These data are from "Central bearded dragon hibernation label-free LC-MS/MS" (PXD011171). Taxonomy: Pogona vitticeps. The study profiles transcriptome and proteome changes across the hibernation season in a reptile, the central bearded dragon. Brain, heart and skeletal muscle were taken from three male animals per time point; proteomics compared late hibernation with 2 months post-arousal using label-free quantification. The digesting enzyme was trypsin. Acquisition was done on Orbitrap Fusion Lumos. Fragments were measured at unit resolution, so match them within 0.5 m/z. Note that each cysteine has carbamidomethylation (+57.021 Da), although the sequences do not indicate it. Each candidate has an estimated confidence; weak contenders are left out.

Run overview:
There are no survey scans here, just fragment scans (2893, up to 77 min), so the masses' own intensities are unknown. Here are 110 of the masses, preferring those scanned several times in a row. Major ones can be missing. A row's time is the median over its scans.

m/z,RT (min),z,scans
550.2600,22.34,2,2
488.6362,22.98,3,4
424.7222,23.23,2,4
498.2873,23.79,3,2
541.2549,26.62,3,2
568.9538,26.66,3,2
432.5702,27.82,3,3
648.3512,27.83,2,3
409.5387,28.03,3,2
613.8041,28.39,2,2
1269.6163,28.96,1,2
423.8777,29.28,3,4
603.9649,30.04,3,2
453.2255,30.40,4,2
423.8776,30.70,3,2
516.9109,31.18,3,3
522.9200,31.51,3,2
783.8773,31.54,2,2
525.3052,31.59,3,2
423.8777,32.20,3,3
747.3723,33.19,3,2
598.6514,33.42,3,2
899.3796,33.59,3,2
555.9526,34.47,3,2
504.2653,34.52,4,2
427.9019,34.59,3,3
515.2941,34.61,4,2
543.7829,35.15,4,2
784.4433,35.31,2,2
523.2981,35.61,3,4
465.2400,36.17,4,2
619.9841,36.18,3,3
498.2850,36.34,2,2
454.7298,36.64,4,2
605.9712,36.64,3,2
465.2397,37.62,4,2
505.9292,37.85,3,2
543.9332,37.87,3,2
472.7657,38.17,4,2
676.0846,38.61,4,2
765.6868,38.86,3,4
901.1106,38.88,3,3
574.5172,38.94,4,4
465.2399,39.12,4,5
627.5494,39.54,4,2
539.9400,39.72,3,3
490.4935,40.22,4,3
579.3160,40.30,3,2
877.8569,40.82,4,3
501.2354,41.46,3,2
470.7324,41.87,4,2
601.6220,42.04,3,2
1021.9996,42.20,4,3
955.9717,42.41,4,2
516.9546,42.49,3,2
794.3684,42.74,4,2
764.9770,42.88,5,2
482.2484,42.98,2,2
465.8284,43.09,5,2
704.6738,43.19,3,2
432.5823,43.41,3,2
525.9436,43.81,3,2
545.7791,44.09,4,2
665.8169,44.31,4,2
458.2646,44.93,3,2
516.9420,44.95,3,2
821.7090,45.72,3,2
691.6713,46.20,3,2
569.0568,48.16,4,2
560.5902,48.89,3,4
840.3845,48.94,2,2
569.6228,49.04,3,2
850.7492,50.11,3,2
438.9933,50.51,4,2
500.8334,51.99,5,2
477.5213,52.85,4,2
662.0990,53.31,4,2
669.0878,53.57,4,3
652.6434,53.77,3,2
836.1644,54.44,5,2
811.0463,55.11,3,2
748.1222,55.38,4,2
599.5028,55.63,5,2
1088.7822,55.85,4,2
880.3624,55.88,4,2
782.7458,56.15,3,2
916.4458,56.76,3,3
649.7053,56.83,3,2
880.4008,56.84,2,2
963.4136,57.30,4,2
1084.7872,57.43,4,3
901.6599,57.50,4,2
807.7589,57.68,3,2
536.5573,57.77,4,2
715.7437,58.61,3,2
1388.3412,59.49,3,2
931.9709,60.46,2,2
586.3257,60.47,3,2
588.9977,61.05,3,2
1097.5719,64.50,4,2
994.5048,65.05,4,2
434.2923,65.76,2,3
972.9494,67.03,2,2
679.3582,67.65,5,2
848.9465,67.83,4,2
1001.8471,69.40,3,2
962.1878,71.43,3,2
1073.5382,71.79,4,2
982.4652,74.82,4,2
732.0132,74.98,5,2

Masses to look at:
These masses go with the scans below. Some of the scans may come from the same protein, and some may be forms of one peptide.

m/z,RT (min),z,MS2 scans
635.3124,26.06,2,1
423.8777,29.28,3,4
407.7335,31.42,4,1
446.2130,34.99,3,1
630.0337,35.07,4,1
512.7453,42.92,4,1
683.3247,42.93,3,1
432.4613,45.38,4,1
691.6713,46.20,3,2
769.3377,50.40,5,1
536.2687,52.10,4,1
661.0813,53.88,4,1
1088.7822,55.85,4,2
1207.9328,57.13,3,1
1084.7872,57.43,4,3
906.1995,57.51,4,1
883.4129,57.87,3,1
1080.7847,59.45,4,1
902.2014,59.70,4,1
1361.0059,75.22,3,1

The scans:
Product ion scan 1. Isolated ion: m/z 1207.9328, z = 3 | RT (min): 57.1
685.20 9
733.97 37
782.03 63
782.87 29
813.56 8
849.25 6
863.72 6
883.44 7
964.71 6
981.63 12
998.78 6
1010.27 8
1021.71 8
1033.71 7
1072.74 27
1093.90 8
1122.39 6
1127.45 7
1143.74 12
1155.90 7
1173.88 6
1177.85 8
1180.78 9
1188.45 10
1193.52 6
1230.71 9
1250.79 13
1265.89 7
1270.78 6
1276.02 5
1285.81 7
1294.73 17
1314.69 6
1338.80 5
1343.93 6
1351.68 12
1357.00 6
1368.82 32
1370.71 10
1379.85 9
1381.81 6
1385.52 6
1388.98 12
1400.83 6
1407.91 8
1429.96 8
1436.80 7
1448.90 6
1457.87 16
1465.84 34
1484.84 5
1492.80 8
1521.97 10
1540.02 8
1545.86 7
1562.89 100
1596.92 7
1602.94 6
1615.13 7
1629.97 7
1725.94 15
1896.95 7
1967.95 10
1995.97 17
Best match: TDTVYRSPIM(+15.99)NPYAASLYPPPQAPAANYPAAAAR
P(correct): 0.90
Other candidates: nothing close
Source protein: Fibulin-5 (FBLN5, A0A6J0UIF8)
Labelled peaks:
685.20,y(14)^2
782.03,y(16)^2
813.56,b(14)^2
849.25,b(15)^2
863.72,y(17)^2
1021.71,b(18)-H2O^2
1033.71,b(9)
1072.74,y(11)
1143.74,y(12)
1180.78,b(10)
1276.02,b(23)^2
1294.73,b(11)
1368.82,y(14)
1448.90,y(15)-NH3
1465.84,y(15)
1521.97,y(29)^2
1545.86,y(16)-NH3
1562.89,y(16)
1725.94,y(17)
1896.95,b(17)

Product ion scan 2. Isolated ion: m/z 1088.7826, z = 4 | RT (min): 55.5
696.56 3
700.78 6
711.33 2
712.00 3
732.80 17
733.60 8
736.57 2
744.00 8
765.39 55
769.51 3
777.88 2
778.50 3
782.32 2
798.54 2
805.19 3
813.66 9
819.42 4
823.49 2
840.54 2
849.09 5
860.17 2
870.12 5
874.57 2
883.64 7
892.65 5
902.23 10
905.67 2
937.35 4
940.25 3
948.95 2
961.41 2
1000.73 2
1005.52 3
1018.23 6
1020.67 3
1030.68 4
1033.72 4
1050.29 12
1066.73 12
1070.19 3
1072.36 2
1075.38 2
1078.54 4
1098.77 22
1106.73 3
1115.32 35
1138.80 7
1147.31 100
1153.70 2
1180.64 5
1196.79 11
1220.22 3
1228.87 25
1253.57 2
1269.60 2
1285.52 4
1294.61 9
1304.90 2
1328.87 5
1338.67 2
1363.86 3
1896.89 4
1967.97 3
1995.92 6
Relative to scan 1, this peptide measures about 730.32 Da heavier. Shared peaks include that scan's b(9), b(10), b(11), b(14)^2, b(15)^2 and b(17). Shifted by that mass, divided by the ion's charge: that scan's y(14)^2 to 1050.29 (y(20)^2 here), y(16)^2 to 1147.31 (y(22)^2 here), y(17)^2 to 1228.87 (y(23)^2 here).
Best match: TDTVYRSPIM(+15.99)NPYAASLYPPPQAPAANYPAAAARAPVM(+15.99)CR
P(correct): 0.90
Other candidates: nothing close
Source protein: Fibulin-5 (FBLN5, A0A6J0UIF8)
Labelled peaks:
696.56,b(12)^2
732.80,y(21)^3
765.39,y(22)^3
777.88,b(13)^2
813.66,b(14)^2
823.49,b(7)
849.09,b(15)^2
902.23,y(17)^2
948.95,b(17)^2
1033.72,b(9)
1050.29,y(20)^2
1098.77,y(21)^2
1147.31,y(22)^2
1180.64,b(10)
1228.87,y(23)^2
1269.60,y(12)-NH3
1294.61,b(11)
1328.87,y(25)^2
1896.89,b(17)

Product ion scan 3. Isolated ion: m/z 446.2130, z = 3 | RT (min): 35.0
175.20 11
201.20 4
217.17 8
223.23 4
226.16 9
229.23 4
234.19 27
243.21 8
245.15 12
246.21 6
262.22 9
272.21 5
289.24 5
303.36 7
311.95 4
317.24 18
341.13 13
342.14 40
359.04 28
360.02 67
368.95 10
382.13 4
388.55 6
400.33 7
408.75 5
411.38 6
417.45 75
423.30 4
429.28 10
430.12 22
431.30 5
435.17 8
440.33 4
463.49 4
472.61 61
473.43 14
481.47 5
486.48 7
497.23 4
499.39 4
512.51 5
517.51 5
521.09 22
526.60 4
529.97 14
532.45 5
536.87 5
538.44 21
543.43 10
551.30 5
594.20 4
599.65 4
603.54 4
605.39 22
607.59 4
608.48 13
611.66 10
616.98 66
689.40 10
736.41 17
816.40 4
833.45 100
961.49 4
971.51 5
Best match: NFNQPMCKAAR
P(correct): 0.99
Other candidates: nothing close
Source protein: Succinyl-CoA:3-ketoacid-coenzyme A transferase (OXCT1, A0A6J0SSC6)
Labelled peaks:
175.20,y(1)
223.23,y(4)^2
229.23,y(2)-NH3
234.19,a(2)
245.15,b(2)-NH3
262.22,b(2)
303.36,y(5)^2
317.24,y(3)
368.95,y(6)^2
417.45,y(7)^2
481.47,y(8)^2
538.44,y(9)^2
605.39,y(5)
611.66,y(10)^2
736.41,y(6)
816.40,y(7)-NH3
833.45,y(7)
961.49,y(8)

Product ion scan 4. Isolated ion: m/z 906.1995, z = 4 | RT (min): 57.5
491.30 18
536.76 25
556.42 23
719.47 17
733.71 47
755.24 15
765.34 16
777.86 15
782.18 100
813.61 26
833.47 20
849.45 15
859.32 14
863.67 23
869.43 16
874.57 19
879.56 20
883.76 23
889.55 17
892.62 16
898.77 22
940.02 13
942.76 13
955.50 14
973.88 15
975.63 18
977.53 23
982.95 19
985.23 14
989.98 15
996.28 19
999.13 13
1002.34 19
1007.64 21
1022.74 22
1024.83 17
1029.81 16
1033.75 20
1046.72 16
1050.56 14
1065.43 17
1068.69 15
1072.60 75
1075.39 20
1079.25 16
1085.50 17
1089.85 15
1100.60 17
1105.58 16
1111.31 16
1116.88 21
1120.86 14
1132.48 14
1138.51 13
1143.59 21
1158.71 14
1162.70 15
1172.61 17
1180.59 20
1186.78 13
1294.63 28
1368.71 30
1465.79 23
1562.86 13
The same neutral mass as scan 1, in a different charge state and at about the same time. Shared peaks include that scan's b(14)^2, y(11), y(12), y(14), y(15), y(16), y(16)^2 and y(17)^2.
Best match: TDTVYRSPIM(+15.99)NPYAASLYPPPQAPAANYPAAAAR
P(correct): 0.90
Other candidates: nothing close
Source protein: Fibulin-5 (FBLN5, A0A6J0UIF8)
Labelled peaks:
536.76,y(11)^2
556.42,y(6)
719.47,y(7)
733.71,y(15)^2
777.86,b(13)^2
782.18,y(16)^2
813.61,b(14)^2
833.47,y(8)
863.67,y(17)^2
892.62,b(16)^2
940.02,b(17)-H2O^2
975.63,y(10)
999.13,y(20)^2
1072.60,y(11)
1079.25,b(19)^2
1143.59,y(12)
1180.59,b(10)
1294.63,b(11)
1368.71,y(14)
1465.79,y(15)
1562.86,y(16)

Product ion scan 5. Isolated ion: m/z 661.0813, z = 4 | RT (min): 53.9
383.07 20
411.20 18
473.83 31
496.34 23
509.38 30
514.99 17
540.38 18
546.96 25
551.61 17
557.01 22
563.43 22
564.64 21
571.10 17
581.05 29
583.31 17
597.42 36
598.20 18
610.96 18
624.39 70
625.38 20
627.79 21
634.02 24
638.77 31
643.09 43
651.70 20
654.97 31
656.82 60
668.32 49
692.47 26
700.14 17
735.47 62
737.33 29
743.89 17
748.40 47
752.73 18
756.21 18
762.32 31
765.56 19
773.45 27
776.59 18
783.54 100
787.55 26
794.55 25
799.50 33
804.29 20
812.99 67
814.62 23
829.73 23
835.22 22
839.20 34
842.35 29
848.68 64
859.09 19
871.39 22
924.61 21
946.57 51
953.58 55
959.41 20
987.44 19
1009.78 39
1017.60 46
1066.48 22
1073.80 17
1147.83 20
Best match: KAFGGYLGSNAKDWEAYDATHIVK
P(correct): 0.99
Other candidates: nothing close
Source protein: S-formylglutathione hydrolase (ESD, A0A6J0TC16)
Labelled peaks:
473.83,y(8)^2
496.34,y(4)
509.38,y(9)^2
597.42,y(5)
624.39,b(6)
625.38,b(6) 13C
656.82,precursor-H2O^4
668.32,y(6)
748.40,b(14)^2
783.54,y(7)
794.55,b(8)
799.50,b(22)^3
812.99,b(15)^2
848.68,b(16)^2
924.61,y(16)^2
946.57,y(8)
987.44,b(18)^2
1009.78,y(18)^2
1017.60,y(9)
1073.80,b(20)^2

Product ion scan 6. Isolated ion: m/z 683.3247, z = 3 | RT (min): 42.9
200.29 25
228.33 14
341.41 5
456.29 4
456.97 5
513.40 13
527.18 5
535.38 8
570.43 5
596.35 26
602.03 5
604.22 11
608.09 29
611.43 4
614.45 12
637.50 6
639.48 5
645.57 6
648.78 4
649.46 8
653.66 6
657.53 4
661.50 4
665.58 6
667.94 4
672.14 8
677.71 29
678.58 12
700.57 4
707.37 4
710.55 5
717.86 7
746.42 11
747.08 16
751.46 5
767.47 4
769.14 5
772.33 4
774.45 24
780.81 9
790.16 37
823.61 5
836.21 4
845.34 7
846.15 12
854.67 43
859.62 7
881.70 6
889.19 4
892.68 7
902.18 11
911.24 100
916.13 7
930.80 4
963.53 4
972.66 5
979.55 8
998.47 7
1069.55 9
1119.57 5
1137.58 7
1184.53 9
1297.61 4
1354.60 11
Best match: NILESHGLDASHCTPSGPR
P(correct): 0.99
Other candidates: nothing close
Source protein: Dihydrolipoamide acetyltransferase component of pyruvate dehydrogenase complex (PDHX, A0A6J0SUB9)
Labelled peaks:
200.29,a(2)
228.33,b(2)
341.41,b(3)
456.29,y(8)^2
513.40,y(5)
535.38,y(10)^2
596.35,y(6)-H2O
608.09,y(17)^3
614.45,y(6)
649.46,y(12)^2
717.86,b(13)^2
746.42,y(14)^2
751.46,b(7)
774.45,y(7)
790.16,y(15)^2
854.67,y(16)^2
889.19,b(17)^2
902.18,y(17)-H2O^2
911.24,y(17)^2 or y(8)
979.55,b(9)
998.47,y(9)
1069.55,y(10)
1119.57,b(11)-H2O
1137.58,b(11)
1184.53,y(11)
1297.61,y(12)
1354.60,y(13)

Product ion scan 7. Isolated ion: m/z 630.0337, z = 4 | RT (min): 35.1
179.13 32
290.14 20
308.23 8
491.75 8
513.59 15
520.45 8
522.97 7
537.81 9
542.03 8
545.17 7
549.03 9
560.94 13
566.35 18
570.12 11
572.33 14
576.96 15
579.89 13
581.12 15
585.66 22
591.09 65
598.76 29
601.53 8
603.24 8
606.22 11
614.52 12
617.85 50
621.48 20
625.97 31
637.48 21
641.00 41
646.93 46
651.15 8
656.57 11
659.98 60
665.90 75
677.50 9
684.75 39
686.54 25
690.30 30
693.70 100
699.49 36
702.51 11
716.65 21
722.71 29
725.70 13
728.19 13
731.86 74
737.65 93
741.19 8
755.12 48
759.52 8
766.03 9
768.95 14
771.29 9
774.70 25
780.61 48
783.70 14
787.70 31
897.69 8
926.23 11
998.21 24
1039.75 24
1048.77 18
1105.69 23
Best match: TDRRNEQTGLLSHGGGGGGSGTNEC
P(correct): 0.99
Other candidates: nothing close
Source protein: Basal cell adhesion molecule (BCAM, A0ABM5ETE6)
Labelled peaks:
179.13,y(1)
290.14,y(2)-H2O
308.23,y(2)
560.94,b(16)^3
598.76,b(18)^3
646.93,b(20)^3
665.90,b(21)^3
677.50,b(12)-H2O^2
686.54,b(12)^2
699.49,b(22)^3
737.65,b(23)^3
755.12,b(13)^2
780.61,b(24)^3
783.70,b(14)^2
897.69,b(18)^2
926.23,b(19)^2
998.21,b(21)^2
1048.77,b(22)^2
1105.69,b(23)^2

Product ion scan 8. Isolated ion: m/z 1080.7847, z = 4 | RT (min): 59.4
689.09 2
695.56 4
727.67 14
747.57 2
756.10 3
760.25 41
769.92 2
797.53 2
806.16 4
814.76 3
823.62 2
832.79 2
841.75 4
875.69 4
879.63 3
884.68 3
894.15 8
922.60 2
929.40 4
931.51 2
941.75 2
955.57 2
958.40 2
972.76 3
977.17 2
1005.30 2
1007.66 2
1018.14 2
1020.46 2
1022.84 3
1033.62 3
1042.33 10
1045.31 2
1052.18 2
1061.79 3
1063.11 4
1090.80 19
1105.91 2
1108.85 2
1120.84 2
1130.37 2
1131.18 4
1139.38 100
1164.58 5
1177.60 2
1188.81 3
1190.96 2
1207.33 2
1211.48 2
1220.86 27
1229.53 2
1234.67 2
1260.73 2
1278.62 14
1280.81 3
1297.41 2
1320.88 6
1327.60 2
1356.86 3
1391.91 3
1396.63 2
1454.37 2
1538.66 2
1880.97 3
Best match: TDTVYRSPIMNPYAASLYPPPQAPAANYPAAAARAPVMCR
P(correct): 0.90
Other candidates: nothing close
Source protein: Fibulin-5 (FBLN5, A0A6J0UIF8)
Labelled peaks:
727.67,y(21)^3
769.92,b(13)^2
884.68,b(16)^2
894.15,y(17)^2
1033.62,b(9)
1042.33,y(20)^2
1090.80,y(21)^2
1139.38,y(22)^2
1164.58,b(10)
1220.86,y(23)^2
1278.62,b(11)
1320.88,y(25)^2
1391.91,y(27)^2
1538.66,b(13)
1880.97,b(17)

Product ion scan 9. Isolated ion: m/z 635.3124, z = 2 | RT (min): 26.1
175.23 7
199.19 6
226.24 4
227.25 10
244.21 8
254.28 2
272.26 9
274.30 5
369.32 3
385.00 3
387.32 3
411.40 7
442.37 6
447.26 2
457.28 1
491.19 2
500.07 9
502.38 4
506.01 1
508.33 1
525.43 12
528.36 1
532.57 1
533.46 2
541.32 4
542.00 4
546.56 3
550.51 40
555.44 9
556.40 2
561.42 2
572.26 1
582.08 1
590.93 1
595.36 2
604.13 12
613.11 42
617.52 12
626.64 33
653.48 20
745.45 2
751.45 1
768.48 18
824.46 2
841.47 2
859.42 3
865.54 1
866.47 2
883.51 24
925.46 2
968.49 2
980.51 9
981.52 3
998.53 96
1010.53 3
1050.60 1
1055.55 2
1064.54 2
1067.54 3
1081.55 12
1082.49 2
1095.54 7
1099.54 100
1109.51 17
Best match: GLTDDDKNHVR
P(correct): 0.99
Other candidates: nothing close
Source protein: Hemoglobin subunit alpha-1-like (LOC110089136, A0ABM5F137) (or a close relative)
Labelled peaks:
175.23,y(1)
244.21,a(3)
254.28,b(3)-H2O
272.26,b(3)
274.30,y(2)
369.32,b(4)-H2O
385.00,y(6)^2
387.32,b(4)
411.40,y(3)
442.37,y(7)^2
500.07,y(8)^2
502.38,b(5)
525.43,y(4)
541.32,y(9)-H2O^2
550.51,y(9)^2
617.52,b(6)
626.64,precursor-H2O^2
653.48,y(5)
745.45,b(7)
768.48,y(6)
841.47,b(8)-H2O
859.42,b(8)
865.54,y(7)-H2O
883.51,y(7)
968.49,a(9)
980.51,y(8)-H2O
998.53,y(8)
1067.54,a(10)
1081.55,y(9)-H2O
1095.54,b(10)
1099.54,y(9)

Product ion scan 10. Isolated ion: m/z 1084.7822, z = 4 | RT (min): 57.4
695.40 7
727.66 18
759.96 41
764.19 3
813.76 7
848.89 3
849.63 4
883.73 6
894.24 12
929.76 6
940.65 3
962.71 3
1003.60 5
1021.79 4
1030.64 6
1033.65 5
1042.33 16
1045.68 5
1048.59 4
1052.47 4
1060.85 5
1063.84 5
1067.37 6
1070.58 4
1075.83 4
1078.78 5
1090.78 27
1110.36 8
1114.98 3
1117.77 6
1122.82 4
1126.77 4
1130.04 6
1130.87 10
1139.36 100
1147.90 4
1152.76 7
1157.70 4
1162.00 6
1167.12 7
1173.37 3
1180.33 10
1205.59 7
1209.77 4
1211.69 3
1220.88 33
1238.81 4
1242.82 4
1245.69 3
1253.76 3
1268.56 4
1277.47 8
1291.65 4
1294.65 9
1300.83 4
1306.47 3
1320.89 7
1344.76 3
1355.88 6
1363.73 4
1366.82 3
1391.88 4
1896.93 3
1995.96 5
Relative to scan 2, the neutral mass is about 16.00 Da lighter. Shared peaks include scan 2's b(10), b(11), b(15)^2 and b(17). Shifted by that mass, divided by the ion's charge: scan 2's y(17)^2 to 894.24, y(20)^2 to 1042.33, y(21)^2 to 1090.78, y(21)^3 to 727.66, y(22)^2 to 1139.36.
Best match: TDTVYRSPIM(+15.99)NPYAASLYPPPQAPAANYPAAAARAPVMCR
P(correct): 0.90
Other candidates: nothing close
Source protein: Fibulin-5 (FBLN5, A0A6J0UIF8)
Labelled peaks:
727.66,y(21)^3
759.96,y(22)^3
848.89,b(15)^2
894.24,y(17)^2
1030.64,b(18)^2
1042.33,y(20)^2
1090.78,y(21)^2
1130.87,y(22)-NH3^2
1139.36,y(22)^2
1180.33,b(10)
1220.88,y(23)^2
1294.65,b(11)
1320.89,y(25)^2
1896.93,b(17)

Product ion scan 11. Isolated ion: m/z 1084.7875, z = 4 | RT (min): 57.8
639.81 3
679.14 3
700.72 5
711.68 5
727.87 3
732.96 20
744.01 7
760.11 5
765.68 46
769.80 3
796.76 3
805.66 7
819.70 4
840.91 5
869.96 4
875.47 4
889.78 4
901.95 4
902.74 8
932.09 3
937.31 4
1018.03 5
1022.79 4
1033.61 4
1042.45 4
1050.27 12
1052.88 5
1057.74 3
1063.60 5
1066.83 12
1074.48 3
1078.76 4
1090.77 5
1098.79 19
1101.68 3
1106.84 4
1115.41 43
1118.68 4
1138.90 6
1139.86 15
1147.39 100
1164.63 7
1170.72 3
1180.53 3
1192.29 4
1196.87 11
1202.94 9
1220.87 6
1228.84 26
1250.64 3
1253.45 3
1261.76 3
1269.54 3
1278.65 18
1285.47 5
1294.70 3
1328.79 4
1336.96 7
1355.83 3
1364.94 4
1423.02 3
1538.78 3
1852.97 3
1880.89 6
Compared with scan 2, the neutral mass is about 15.98 Da lighter. Shared peaks include scan 2's b(9), y(20)^2, y(21)^2, y(21)^3, y(22)^2 and y(23)^2. Moved by the same mass: scan 2's b(10) to 1164.63, b(11) to 1278.65, b(17) to 1880.89.
Best match: TDTVYRSPIMNPYAASLYPPPQAPAANYPAAAARAPVM(+15.99)CR
P(correct): 0.90
Other candidates: nothing close
Source protein: Fibulin-5 (FBLN5, A0A6J0UIF8)
Labelled peaks:
732.96,y(21)^3
1033.61,b(9)
1050.27,y(20)^2
1098.79,y(21)^2
1118.68,y(10)
1139.86,y(32)^3
1147.39,y(22)^2
1164.63,b(10)
1196.87,b(34)^3
1228.84,y(23)^2
1278.65,b(11)
1538.78,b(13)
1880.89,b(17)

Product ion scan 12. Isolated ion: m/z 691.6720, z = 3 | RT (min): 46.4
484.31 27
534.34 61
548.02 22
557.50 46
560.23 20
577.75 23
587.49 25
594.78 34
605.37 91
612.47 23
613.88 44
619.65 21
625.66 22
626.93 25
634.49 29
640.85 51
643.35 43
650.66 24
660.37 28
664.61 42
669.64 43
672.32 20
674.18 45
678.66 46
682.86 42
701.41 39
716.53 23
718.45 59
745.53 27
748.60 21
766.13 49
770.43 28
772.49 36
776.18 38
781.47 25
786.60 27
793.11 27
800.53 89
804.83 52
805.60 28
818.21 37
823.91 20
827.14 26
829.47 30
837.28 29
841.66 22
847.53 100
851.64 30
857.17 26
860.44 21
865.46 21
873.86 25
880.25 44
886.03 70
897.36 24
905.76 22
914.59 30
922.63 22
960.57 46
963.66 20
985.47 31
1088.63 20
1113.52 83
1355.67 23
Best match: AHFGTEPSSAQIELASSQGR
P(correct): 0.99
Other candidates: nothing close
Source protein: Reticulon (RTN4, A0ABM5FDJ8)
Labelled peaks:
484.31,b(10)-H2O^2
534.34,y(5)
557.50,b(11)^2
605.37,y(6)
613.88,b(12)^2
643.35,b(6)
678.66,b(13)^2
718.45,y(7)
770.43,b(15)^2
829.47,y(8)-H2O
847.53,y(8)
914.59,b(9)
960.57,y(9)
985.47,b(10)
1088.63,y(10)
1113.52,b(11)
1355.67,b(13)

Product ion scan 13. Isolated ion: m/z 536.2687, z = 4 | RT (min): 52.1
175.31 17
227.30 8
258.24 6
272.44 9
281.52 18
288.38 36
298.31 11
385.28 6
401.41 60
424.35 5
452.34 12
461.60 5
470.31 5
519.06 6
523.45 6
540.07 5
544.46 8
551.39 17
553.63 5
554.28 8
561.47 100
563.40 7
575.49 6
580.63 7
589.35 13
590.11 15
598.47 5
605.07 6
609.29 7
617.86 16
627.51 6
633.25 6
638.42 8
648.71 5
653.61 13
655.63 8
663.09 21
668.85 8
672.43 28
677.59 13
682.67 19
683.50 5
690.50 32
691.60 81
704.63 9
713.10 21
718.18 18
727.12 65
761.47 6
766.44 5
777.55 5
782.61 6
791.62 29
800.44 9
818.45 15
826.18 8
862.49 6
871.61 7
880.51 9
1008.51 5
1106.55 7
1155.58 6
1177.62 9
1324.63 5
Best match: AWGHVSKNPEAFGAECLIR
P(correct): 0.99
Other candidates: nothing close
Source protein: Hemoglobin subunit alpha-1-like (LOC110089136, A0ABM5F137) (or a close relative)
Labelled peaks:
175.31,y(1)
258.24,b(2)
281.52,y(4)^2
288.38,y(2)
401.41,y(3)
424.35,a(4)
452.34,b(4)
519.06,y(9)^2
523.45,a(5)
544.46,y(4)-NH3
551.39,b(5)
561.47,y(4)
589.35,b(11)^2
638.42,b(6)
663.09,b(12)^2
672.43,y(5)-H2O
682.67,b(13)-H2O^2
690.50,y(5)
691.60,b(13)^2
718.18,b(14)-H2O^2
727.12,b(14)^2
761.47,y(6)
766.44,b(7)
782.61,b(15)-H2O^2
791.62,b(15)^2
800.44,y(7)-H2O
818.45,y(7)
871.61,b(16)^2
880.51,b(8)
1106.55,b(10)
1177.62,b(11)
1324.63,b(12)

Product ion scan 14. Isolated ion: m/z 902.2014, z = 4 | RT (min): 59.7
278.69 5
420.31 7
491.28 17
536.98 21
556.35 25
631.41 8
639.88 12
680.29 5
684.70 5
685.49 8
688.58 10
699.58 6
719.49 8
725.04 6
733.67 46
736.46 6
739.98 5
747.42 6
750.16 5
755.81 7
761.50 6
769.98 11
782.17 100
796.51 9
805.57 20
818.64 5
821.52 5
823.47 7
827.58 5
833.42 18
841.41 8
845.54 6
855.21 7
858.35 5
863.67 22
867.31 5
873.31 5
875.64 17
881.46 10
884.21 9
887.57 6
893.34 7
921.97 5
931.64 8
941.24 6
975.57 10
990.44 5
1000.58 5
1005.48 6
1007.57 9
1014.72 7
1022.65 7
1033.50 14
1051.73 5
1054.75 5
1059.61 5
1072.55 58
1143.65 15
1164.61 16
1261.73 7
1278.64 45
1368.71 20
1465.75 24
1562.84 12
Compared with scan 4, this peptide measures about 15.99 Da lighter. Recurring here: that scan's y(11)^2, y(12), y(14), y(15), y(15)^2, y(16), y(16)^2 and y(17)^2. Moved by the same mass, divided by the ion's charge: scan 4's b(11) to 1278.64, b(13)^2 to 769.98, b(14)^2 to 805.57.
Best match: TDTVYRSPIMNPYAASLYPPPQAPAANYPAAAAR
P(correct): 0.99
Other candidates: nothing close
Source protein: Fibulin-5 (FBLN5, A0A6J0UIF8)
Labelled peaks:
278.69,y(6)^2
536.98,y(11)^2
556.35,y(6)
639.88,b(11)^2
688.58,b(12)^2
719.49,y(7)
733.67,y(15)^2
736.46,b(6)
769.98,b(13)^2
782.17,y(16)^2
796.51,b(14)-H2O^2
805.57,b(14)^2
823.47,b(7)
833.42,y(8)
841.41,b(15)^2
863.67,y(17)^2
875.64,b(16)-H2O^2
941.24,b(17)^2
975.57,y(10)
1022.65,b(18)^2
1033.50,b(9)
1072.55,y(11)
1143.65,y(12)
1164.61,b(10) or y(23)^2
1278.64,b(11)
1368.71,y(14)
1465.75,y(15)
1562.84,y(16)

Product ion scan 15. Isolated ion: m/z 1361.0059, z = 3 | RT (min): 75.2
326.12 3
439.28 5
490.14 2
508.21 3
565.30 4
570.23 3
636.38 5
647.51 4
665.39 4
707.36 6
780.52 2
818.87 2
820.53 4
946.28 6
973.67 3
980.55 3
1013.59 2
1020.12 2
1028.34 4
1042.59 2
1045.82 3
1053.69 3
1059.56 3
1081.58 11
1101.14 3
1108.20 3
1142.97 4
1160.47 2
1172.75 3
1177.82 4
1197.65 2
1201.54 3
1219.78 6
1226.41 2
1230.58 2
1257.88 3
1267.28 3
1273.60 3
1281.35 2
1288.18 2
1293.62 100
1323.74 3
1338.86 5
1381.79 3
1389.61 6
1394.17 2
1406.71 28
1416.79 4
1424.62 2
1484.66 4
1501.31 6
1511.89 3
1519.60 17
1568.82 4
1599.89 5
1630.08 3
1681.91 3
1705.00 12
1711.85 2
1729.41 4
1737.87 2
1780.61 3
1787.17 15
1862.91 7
Best match: SYEGAPLDILIDQGKDDQFLSAGQLLPDNFIAACTER
P(correct): 0.90
Other candidates: nothing close
Source protein: S-formylglutathione hydrolase (ESD, A0A6J0TC16)
Labelled peaks:
490.14,b(5)-H2O
508.21,b(5)
565.30,y(4)
636.38,y(5)
647.51,y(11)^2
707.36,y(6)
820.53,y(7)
1059.56,b(10)
1081.58,y(9)
1101.14,b(20)-H2O^2
1172.75,b(11)
1293.62,y(11)
1406.71,y(12)
1511.89,y(27)^2
1519.60,y(13)
1705.00,y(15)
1787.17,y(32)^2
1862.91,y(17)

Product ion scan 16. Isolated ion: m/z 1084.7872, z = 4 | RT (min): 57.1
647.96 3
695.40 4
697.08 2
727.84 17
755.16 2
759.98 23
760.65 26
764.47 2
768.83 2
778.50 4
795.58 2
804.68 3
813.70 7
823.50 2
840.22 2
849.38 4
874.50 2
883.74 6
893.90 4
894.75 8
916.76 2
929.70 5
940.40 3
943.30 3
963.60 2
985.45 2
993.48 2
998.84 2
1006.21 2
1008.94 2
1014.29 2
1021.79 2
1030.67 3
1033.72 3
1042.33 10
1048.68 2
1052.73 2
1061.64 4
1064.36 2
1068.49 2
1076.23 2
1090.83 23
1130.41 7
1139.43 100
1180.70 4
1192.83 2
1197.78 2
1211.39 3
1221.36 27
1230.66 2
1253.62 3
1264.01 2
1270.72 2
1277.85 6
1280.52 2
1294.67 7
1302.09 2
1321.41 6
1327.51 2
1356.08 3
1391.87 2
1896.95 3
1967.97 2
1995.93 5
The same precursor as scan 10 and at about the same time. The peaks in common include scan 10's b(11), b(17), b(18)^2, y(20)^2, y(21)^2, y(21)^3, y(22)^2 and y(22)^3.
Best match: TDTVYRSPIM(+15.99)NPYAASLYPPPQAPAANYPAAAARAPVMCR
P(correct): 0.90
Other candidates: nothing close
Source protein: Fibulin-5 (FBLN5, A0A6J0UIF8)
Labelled peaks:
647.96,b(11)^2
727.84,y(21)^3
759.98,y(22)^3
813.70,b(14)^2
823.50,b(7)
929.70,y(18)^2
1030.67,b(18)^2
1042.33,y(20)^2
1090.83,y(21)^2
1139.43,y(22)^2
1180.70,b(10)
1253.62,y(12)-NH3
1294.67,b(11)
1896.95,b(17)

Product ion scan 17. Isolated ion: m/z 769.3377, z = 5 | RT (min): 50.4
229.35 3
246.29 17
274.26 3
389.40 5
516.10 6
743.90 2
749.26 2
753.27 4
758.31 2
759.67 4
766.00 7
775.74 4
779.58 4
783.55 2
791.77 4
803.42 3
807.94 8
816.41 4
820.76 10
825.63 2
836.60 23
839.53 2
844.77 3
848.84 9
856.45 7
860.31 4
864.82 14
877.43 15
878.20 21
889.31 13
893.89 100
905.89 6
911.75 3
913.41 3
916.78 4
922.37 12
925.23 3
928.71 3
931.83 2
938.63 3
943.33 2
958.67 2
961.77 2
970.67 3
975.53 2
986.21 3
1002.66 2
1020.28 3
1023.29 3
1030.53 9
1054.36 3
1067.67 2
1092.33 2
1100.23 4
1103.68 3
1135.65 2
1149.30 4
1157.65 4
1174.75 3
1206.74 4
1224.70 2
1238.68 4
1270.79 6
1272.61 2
Best match: CLDIDECRTITEACRGDM(+15.99)VCVNQHGGYLCAPR
P(correct): 0.90
Other candidates: nothing close
Source protein: Fibulin-5 (FBLN5, A0A6J0UIF8)
Labelled peaks:
246.29,a(2)
274.26,b(2)
389.40,b(3)
779.58,y(6)
836.60,y(7)
893.89,y(8)
1030.53,y(9)
1272.61,y(11)

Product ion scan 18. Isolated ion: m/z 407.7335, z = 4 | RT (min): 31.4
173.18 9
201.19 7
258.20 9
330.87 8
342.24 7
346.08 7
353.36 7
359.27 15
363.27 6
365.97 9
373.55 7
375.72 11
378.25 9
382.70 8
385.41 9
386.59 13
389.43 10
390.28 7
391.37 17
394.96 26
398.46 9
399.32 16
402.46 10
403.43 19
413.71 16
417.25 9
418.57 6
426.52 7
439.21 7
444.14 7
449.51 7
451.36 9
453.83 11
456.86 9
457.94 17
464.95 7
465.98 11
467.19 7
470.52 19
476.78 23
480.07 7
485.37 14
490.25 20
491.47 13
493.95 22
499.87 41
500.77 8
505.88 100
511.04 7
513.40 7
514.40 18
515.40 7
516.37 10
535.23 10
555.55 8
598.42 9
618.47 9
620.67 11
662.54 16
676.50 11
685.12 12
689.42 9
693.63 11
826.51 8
Best match: LSLRKPEDAQSKQK
P(correct): 0.99
Other candidates: nothing close
Source protein: Succinyl-CoA:3-ketoacid-coenzyme A transferase (OXCT1, A0A6J0SSC6)
Labelled peaks:
173.18,a(2)
201.19,b(2)
385.41,y(3)-H2O
403.43,y(3)
439.21,y(11)^3
470.52,b(4) or b(8)^2
490.25,y(4)
499.87,y(13)-H2O^3
505.88,b(9)^2 or y(13)^3
598.42,b(5)
618.47,y(5)
689.42,y(6)

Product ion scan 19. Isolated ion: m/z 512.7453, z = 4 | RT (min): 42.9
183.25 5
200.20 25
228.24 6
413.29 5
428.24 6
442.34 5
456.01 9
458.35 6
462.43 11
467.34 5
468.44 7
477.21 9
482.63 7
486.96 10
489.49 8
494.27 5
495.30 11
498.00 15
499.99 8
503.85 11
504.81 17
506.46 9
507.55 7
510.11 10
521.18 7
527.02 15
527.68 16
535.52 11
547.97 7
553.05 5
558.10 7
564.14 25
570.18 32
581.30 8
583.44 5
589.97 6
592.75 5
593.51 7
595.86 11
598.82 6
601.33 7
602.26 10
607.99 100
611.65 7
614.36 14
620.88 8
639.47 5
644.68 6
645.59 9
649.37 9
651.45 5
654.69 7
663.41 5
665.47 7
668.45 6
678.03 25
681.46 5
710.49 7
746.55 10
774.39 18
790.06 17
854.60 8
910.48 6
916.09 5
Same neutral mass as scan 6, in a different charge state and at about the same time. The peaks in common include that scan's y(6), y(7), y(10)^2, y(12)^2, y(14)^2, y(15)^2, y(16)^2 and y(17)^3.
Best match: NILESHGLDASHCTPSGPR
P(correct): 0.99
Other candidates: nothing close
Source protein: Dihydrolipoamide acetyltransferase component of pyruvate dehydrogenase complex (PDHX, A0A6J0SUB9)
Labelled peaks:
200.20,a(2)
228.24,b(2)
495.30,y(5)-H2O
498.00,y(14)^3
499.99,y(9)^2
535.52,y(10)^2
570.18,y(16)^3
592.75,y(11)^2
607.99,y(17)^3
614.36,y(6)
645.59,y(18)^3
649.37,y(12)^2
678.03,y(13)^2
746.55,y(14)^2
774.39,y(7)
790.06,y(15)^2
854.60,y(16)^2

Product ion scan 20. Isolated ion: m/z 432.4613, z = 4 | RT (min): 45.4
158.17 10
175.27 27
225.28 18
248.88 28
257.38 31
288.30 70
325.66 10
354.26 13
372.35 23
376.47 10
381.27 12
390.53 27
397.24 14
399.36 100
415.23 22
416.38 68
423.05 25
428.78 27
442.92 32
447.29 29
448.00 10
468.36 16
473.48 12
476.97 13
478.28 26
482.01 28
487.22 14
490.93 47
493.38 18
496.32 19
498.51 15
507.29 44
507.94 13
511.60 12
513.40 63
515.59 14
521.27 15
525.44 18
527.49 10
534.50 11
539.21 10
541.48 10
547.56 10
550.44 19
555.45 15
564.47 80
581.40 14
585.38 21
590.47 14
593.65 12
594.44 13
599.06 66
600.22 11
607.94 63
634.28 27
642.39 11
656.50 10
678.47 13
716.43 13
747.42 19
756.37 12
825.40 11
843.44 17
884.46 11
Best match: FSHFDLHENSPQIR
P(correct): 0.99
Other candidates: nothing close
Source protein: Hemoglobin subunit alpha-1-like (LOC110089136, A0ABM5F137) (or a close relative)
Labelled peaks:
158.17,y(1)-NH3
175.27,y(1)
257.38,y(4)^2
288.30,y(2)
354.26,b(3)-H2O
399.36,y(3)-NH3
416.38,y(3)
442.92,b(7)^2
490.93,y(8)^2
498.51,b(8)-H2O^2 or y(12)^3
507.29,b(8)^2
513.40,y(4)
547.56,y(9)^2
555.45,b(9)-H2O^2
564.47,b(9)^2
599.06,b(10)-H2O^2
607.94,b(10)^2
634.28,b(5)
656.50,b(11)^2
678.47,y(11)^2
747.42,b(6)
843.44,y(7)
884.46,b(7)

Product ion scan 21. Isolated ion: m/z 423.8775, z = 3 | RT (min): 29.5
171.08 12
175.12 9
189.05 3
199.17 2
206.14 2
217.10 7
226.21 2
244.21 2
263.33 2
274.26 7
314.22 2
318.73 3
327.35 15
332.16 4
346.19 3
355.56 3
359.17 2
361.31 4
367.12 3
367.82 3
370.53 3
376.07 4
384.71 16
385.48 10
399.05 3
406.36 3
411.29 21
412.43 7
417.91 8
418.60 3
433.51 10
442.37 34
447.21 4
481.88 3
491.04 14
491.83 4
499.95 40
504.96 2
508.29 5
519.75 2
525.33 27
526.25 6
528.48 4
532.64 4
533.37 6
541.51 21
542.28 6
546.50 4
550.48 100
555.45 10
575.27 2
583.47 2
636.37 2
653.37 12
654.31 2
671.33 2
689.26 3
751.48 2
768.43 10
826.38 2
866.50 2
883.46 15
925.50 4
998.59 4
Same neutral mass as scan 9, in a different charge state, but 3 min later. Shared peaks include that scan's y(5), y(6), y(6)^2, y(7), y(7)^2, y(8), y(8)^2 and y(9)^2.
Best match: GLTDDDKNHVR
P(correct): 0.99
Other candidates: nothing close
Source protein: Hemoglobin subunit alpha-1-like (LOC110089136, A0ABM5F137) (or a close relative)
Labelled peaks:
171.08,b(2)
175.12,y(1)
206.14,y(3)^2
244.21,a(3)
274.26,y(2)
327.35,y(5)^2
384.71,y(6)^2
411.29,y(3)
412.43,y(3) 13C
417.91,precursor-H2O^3
442.37,y(7)^2
499.95,y(8)^2
508.29,y(4)-NH3
525.33,y(4)
526.25,y(4) 13C
541.51,y(9)-H2O^2
550.48,y(9)^2
653.37,y(5)
654.31,y(5) 13C
768.43,y(6)
883.46,y(7)
998.59,y(8)

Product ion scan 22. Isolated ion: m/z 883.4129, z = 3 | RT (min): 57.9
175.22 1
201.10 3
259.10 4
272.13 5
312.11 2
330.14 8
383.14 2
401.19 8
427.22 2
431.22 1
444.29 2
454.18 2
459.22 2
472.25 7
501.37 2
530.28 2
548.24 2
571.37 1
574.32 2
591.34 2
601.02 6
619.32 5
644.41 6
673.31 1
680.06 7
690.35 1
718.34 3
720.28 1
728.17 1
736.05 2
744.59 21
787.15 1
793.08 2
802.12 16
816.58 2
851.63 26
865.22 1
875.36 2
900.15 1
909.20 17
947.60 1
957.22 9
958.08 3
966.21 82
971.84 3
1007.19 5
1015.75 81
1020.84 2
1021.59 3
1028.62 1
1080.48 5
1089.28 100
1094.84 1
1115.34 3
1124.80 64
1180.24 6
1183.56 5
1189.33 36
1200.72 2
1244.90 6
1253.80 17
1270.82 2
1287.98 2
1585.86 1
Best match: AAEEAFVNDVDEASPGTEWERVAR
P(correct): 0.99
Other candidates: nothing close
Source protein: Clathrin light chain (CLTA, A0A6J0TEV2)
Labelled peaks:
272.13,b(3)
383.14,b(4)-H2O
401.19,b(4)
444.29,a(5)
472.25,b(5)
619.32,b(6)
680.06,y(12)^2
718.34,b(7)
744.59,y(13)^2
802.12,y(14)^2 or b(16)^2
851.63,y(15)^2
909.20,y(16)^2
957.22,y(17)-H2O^2
966.21,y(17)^2
1015.75,y(18)^2
1089.28,y(19)^2
1124.80,y(20)^2
1180.24,y(21)-H2O^2
1183.56,y(10)-NH3
1189.33,y(21)^2
1200.72,y(10)
1253.80,y(22)^2

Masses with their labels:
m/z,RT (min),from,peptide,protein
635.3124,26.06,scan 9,GLTDDDKNHVR,Hemoglobin subunit alpha-1-like (A0ABM5F137) (or a close relative)
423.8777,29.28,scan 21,GLTDDDKNHVR,Hemoglobin subunit alpha-1-like (A0ABM5F137) (or a close relative)
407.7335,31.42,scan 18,LSLRKPEDAQSKQK,OXCT1
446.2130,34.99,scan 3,NFNQPMCKAAR,OXCT1
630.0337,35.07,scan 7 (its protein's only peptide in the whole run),TDRRNEQTGLLSHGGGGGGSGTNEC,BCAM (rests on one peptide)
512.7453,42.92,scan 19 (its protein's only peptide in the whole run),NILESHGLDASHCTPSGPR,PDHX (rests on one peptide)
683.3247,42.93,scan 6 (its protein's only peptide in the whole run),NILESHGLDASHCTPSGPR,PDHX (rests on one peptide)
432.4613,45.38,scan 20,FSHFDLHENSPQIR,Hemoglobin subunit alpha-1-like (A0ABM5F137) (or a close relative)
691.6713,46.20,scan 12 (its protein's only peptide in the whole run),AHFGTEPSSAQIELASSQGR,RTN4 (rests on one peptide)
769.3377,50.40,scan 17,CLDIDECRTITEACRGDM(+15.99)VCVNQHGGYLCAPR,FBLN5
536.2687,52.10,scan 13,AWGHVSKNPEAFGAECLIR,Hemoglobin subunit alpha-1-like (A0ABM5F137) (or a close relative)
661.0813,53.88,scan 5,KAFGGYLGSNAKDWEAYDATHIVK,ESD
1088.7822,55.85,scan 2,TDTVYRSPIM(+15.99)NPYAASLYPPPQAPAANYPAAAARAPVM(+15.99)CR,FBLN5
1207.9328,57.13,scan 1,TDTVYRSPIM(+15.99)NPYAASLYPPPQAPAANYPAAAAR,FBLN5
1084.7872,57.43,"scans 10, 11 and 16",TDTVYRSPIM(+15.99)NPYAASLYPPPQAPAANYPAAAARAPVMCR,FBLN5
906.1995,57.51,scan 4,TDTVYRSPIM(+15.99)NPYAASLYPPPQAPAANYPAAAAR,FBLN5
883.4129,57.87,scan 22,AAEEAFVNDVDEASPGTEWERVAR,CLTA
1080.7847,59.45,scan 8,TDTVYRSPIMNPYAASLYPPPQAPAANYPAAAARAPVMCR,FBLN5
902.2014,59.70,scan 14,TDTVYRSPIMNPYAASLYPPPQAPAANYPAAAAR,FBLN5
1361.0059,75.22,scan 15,SYEGAPLDILIDQGKDDQFLSAGQLLPDNFIAACTER,ESD

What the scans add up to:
- Scans 1, 2, 4, 8, 10, 11, 14, 16 and 17: 3 peptides of Fibulin-5 (FBLN5, A0A6J0UIF8). These scans cover residues 40-111 of its 443 residues.
- Scans 3 and 18: 2 peptides of Succinyl-CoA:3-ketoacid-coenzyme A transferase (OXCT1, A0A6J0SSC6). These scans cover residues 241-251 and 294-307 of its 532 residues.
- Scans 5 and 15: 2 peptides of S-formylglutathione hydrolase (ESD, A0A6J0TC16). These scans cover residues 186-246 of its 282 residues.
- Scans 9, 13, 20 and 21: 3 peptides of Hemoglobin subunit alpha-1-like (LOC110089136, A0ABM5F137). These scans cover residues 2-12, 14-32 and 44-57 of its 142 residues.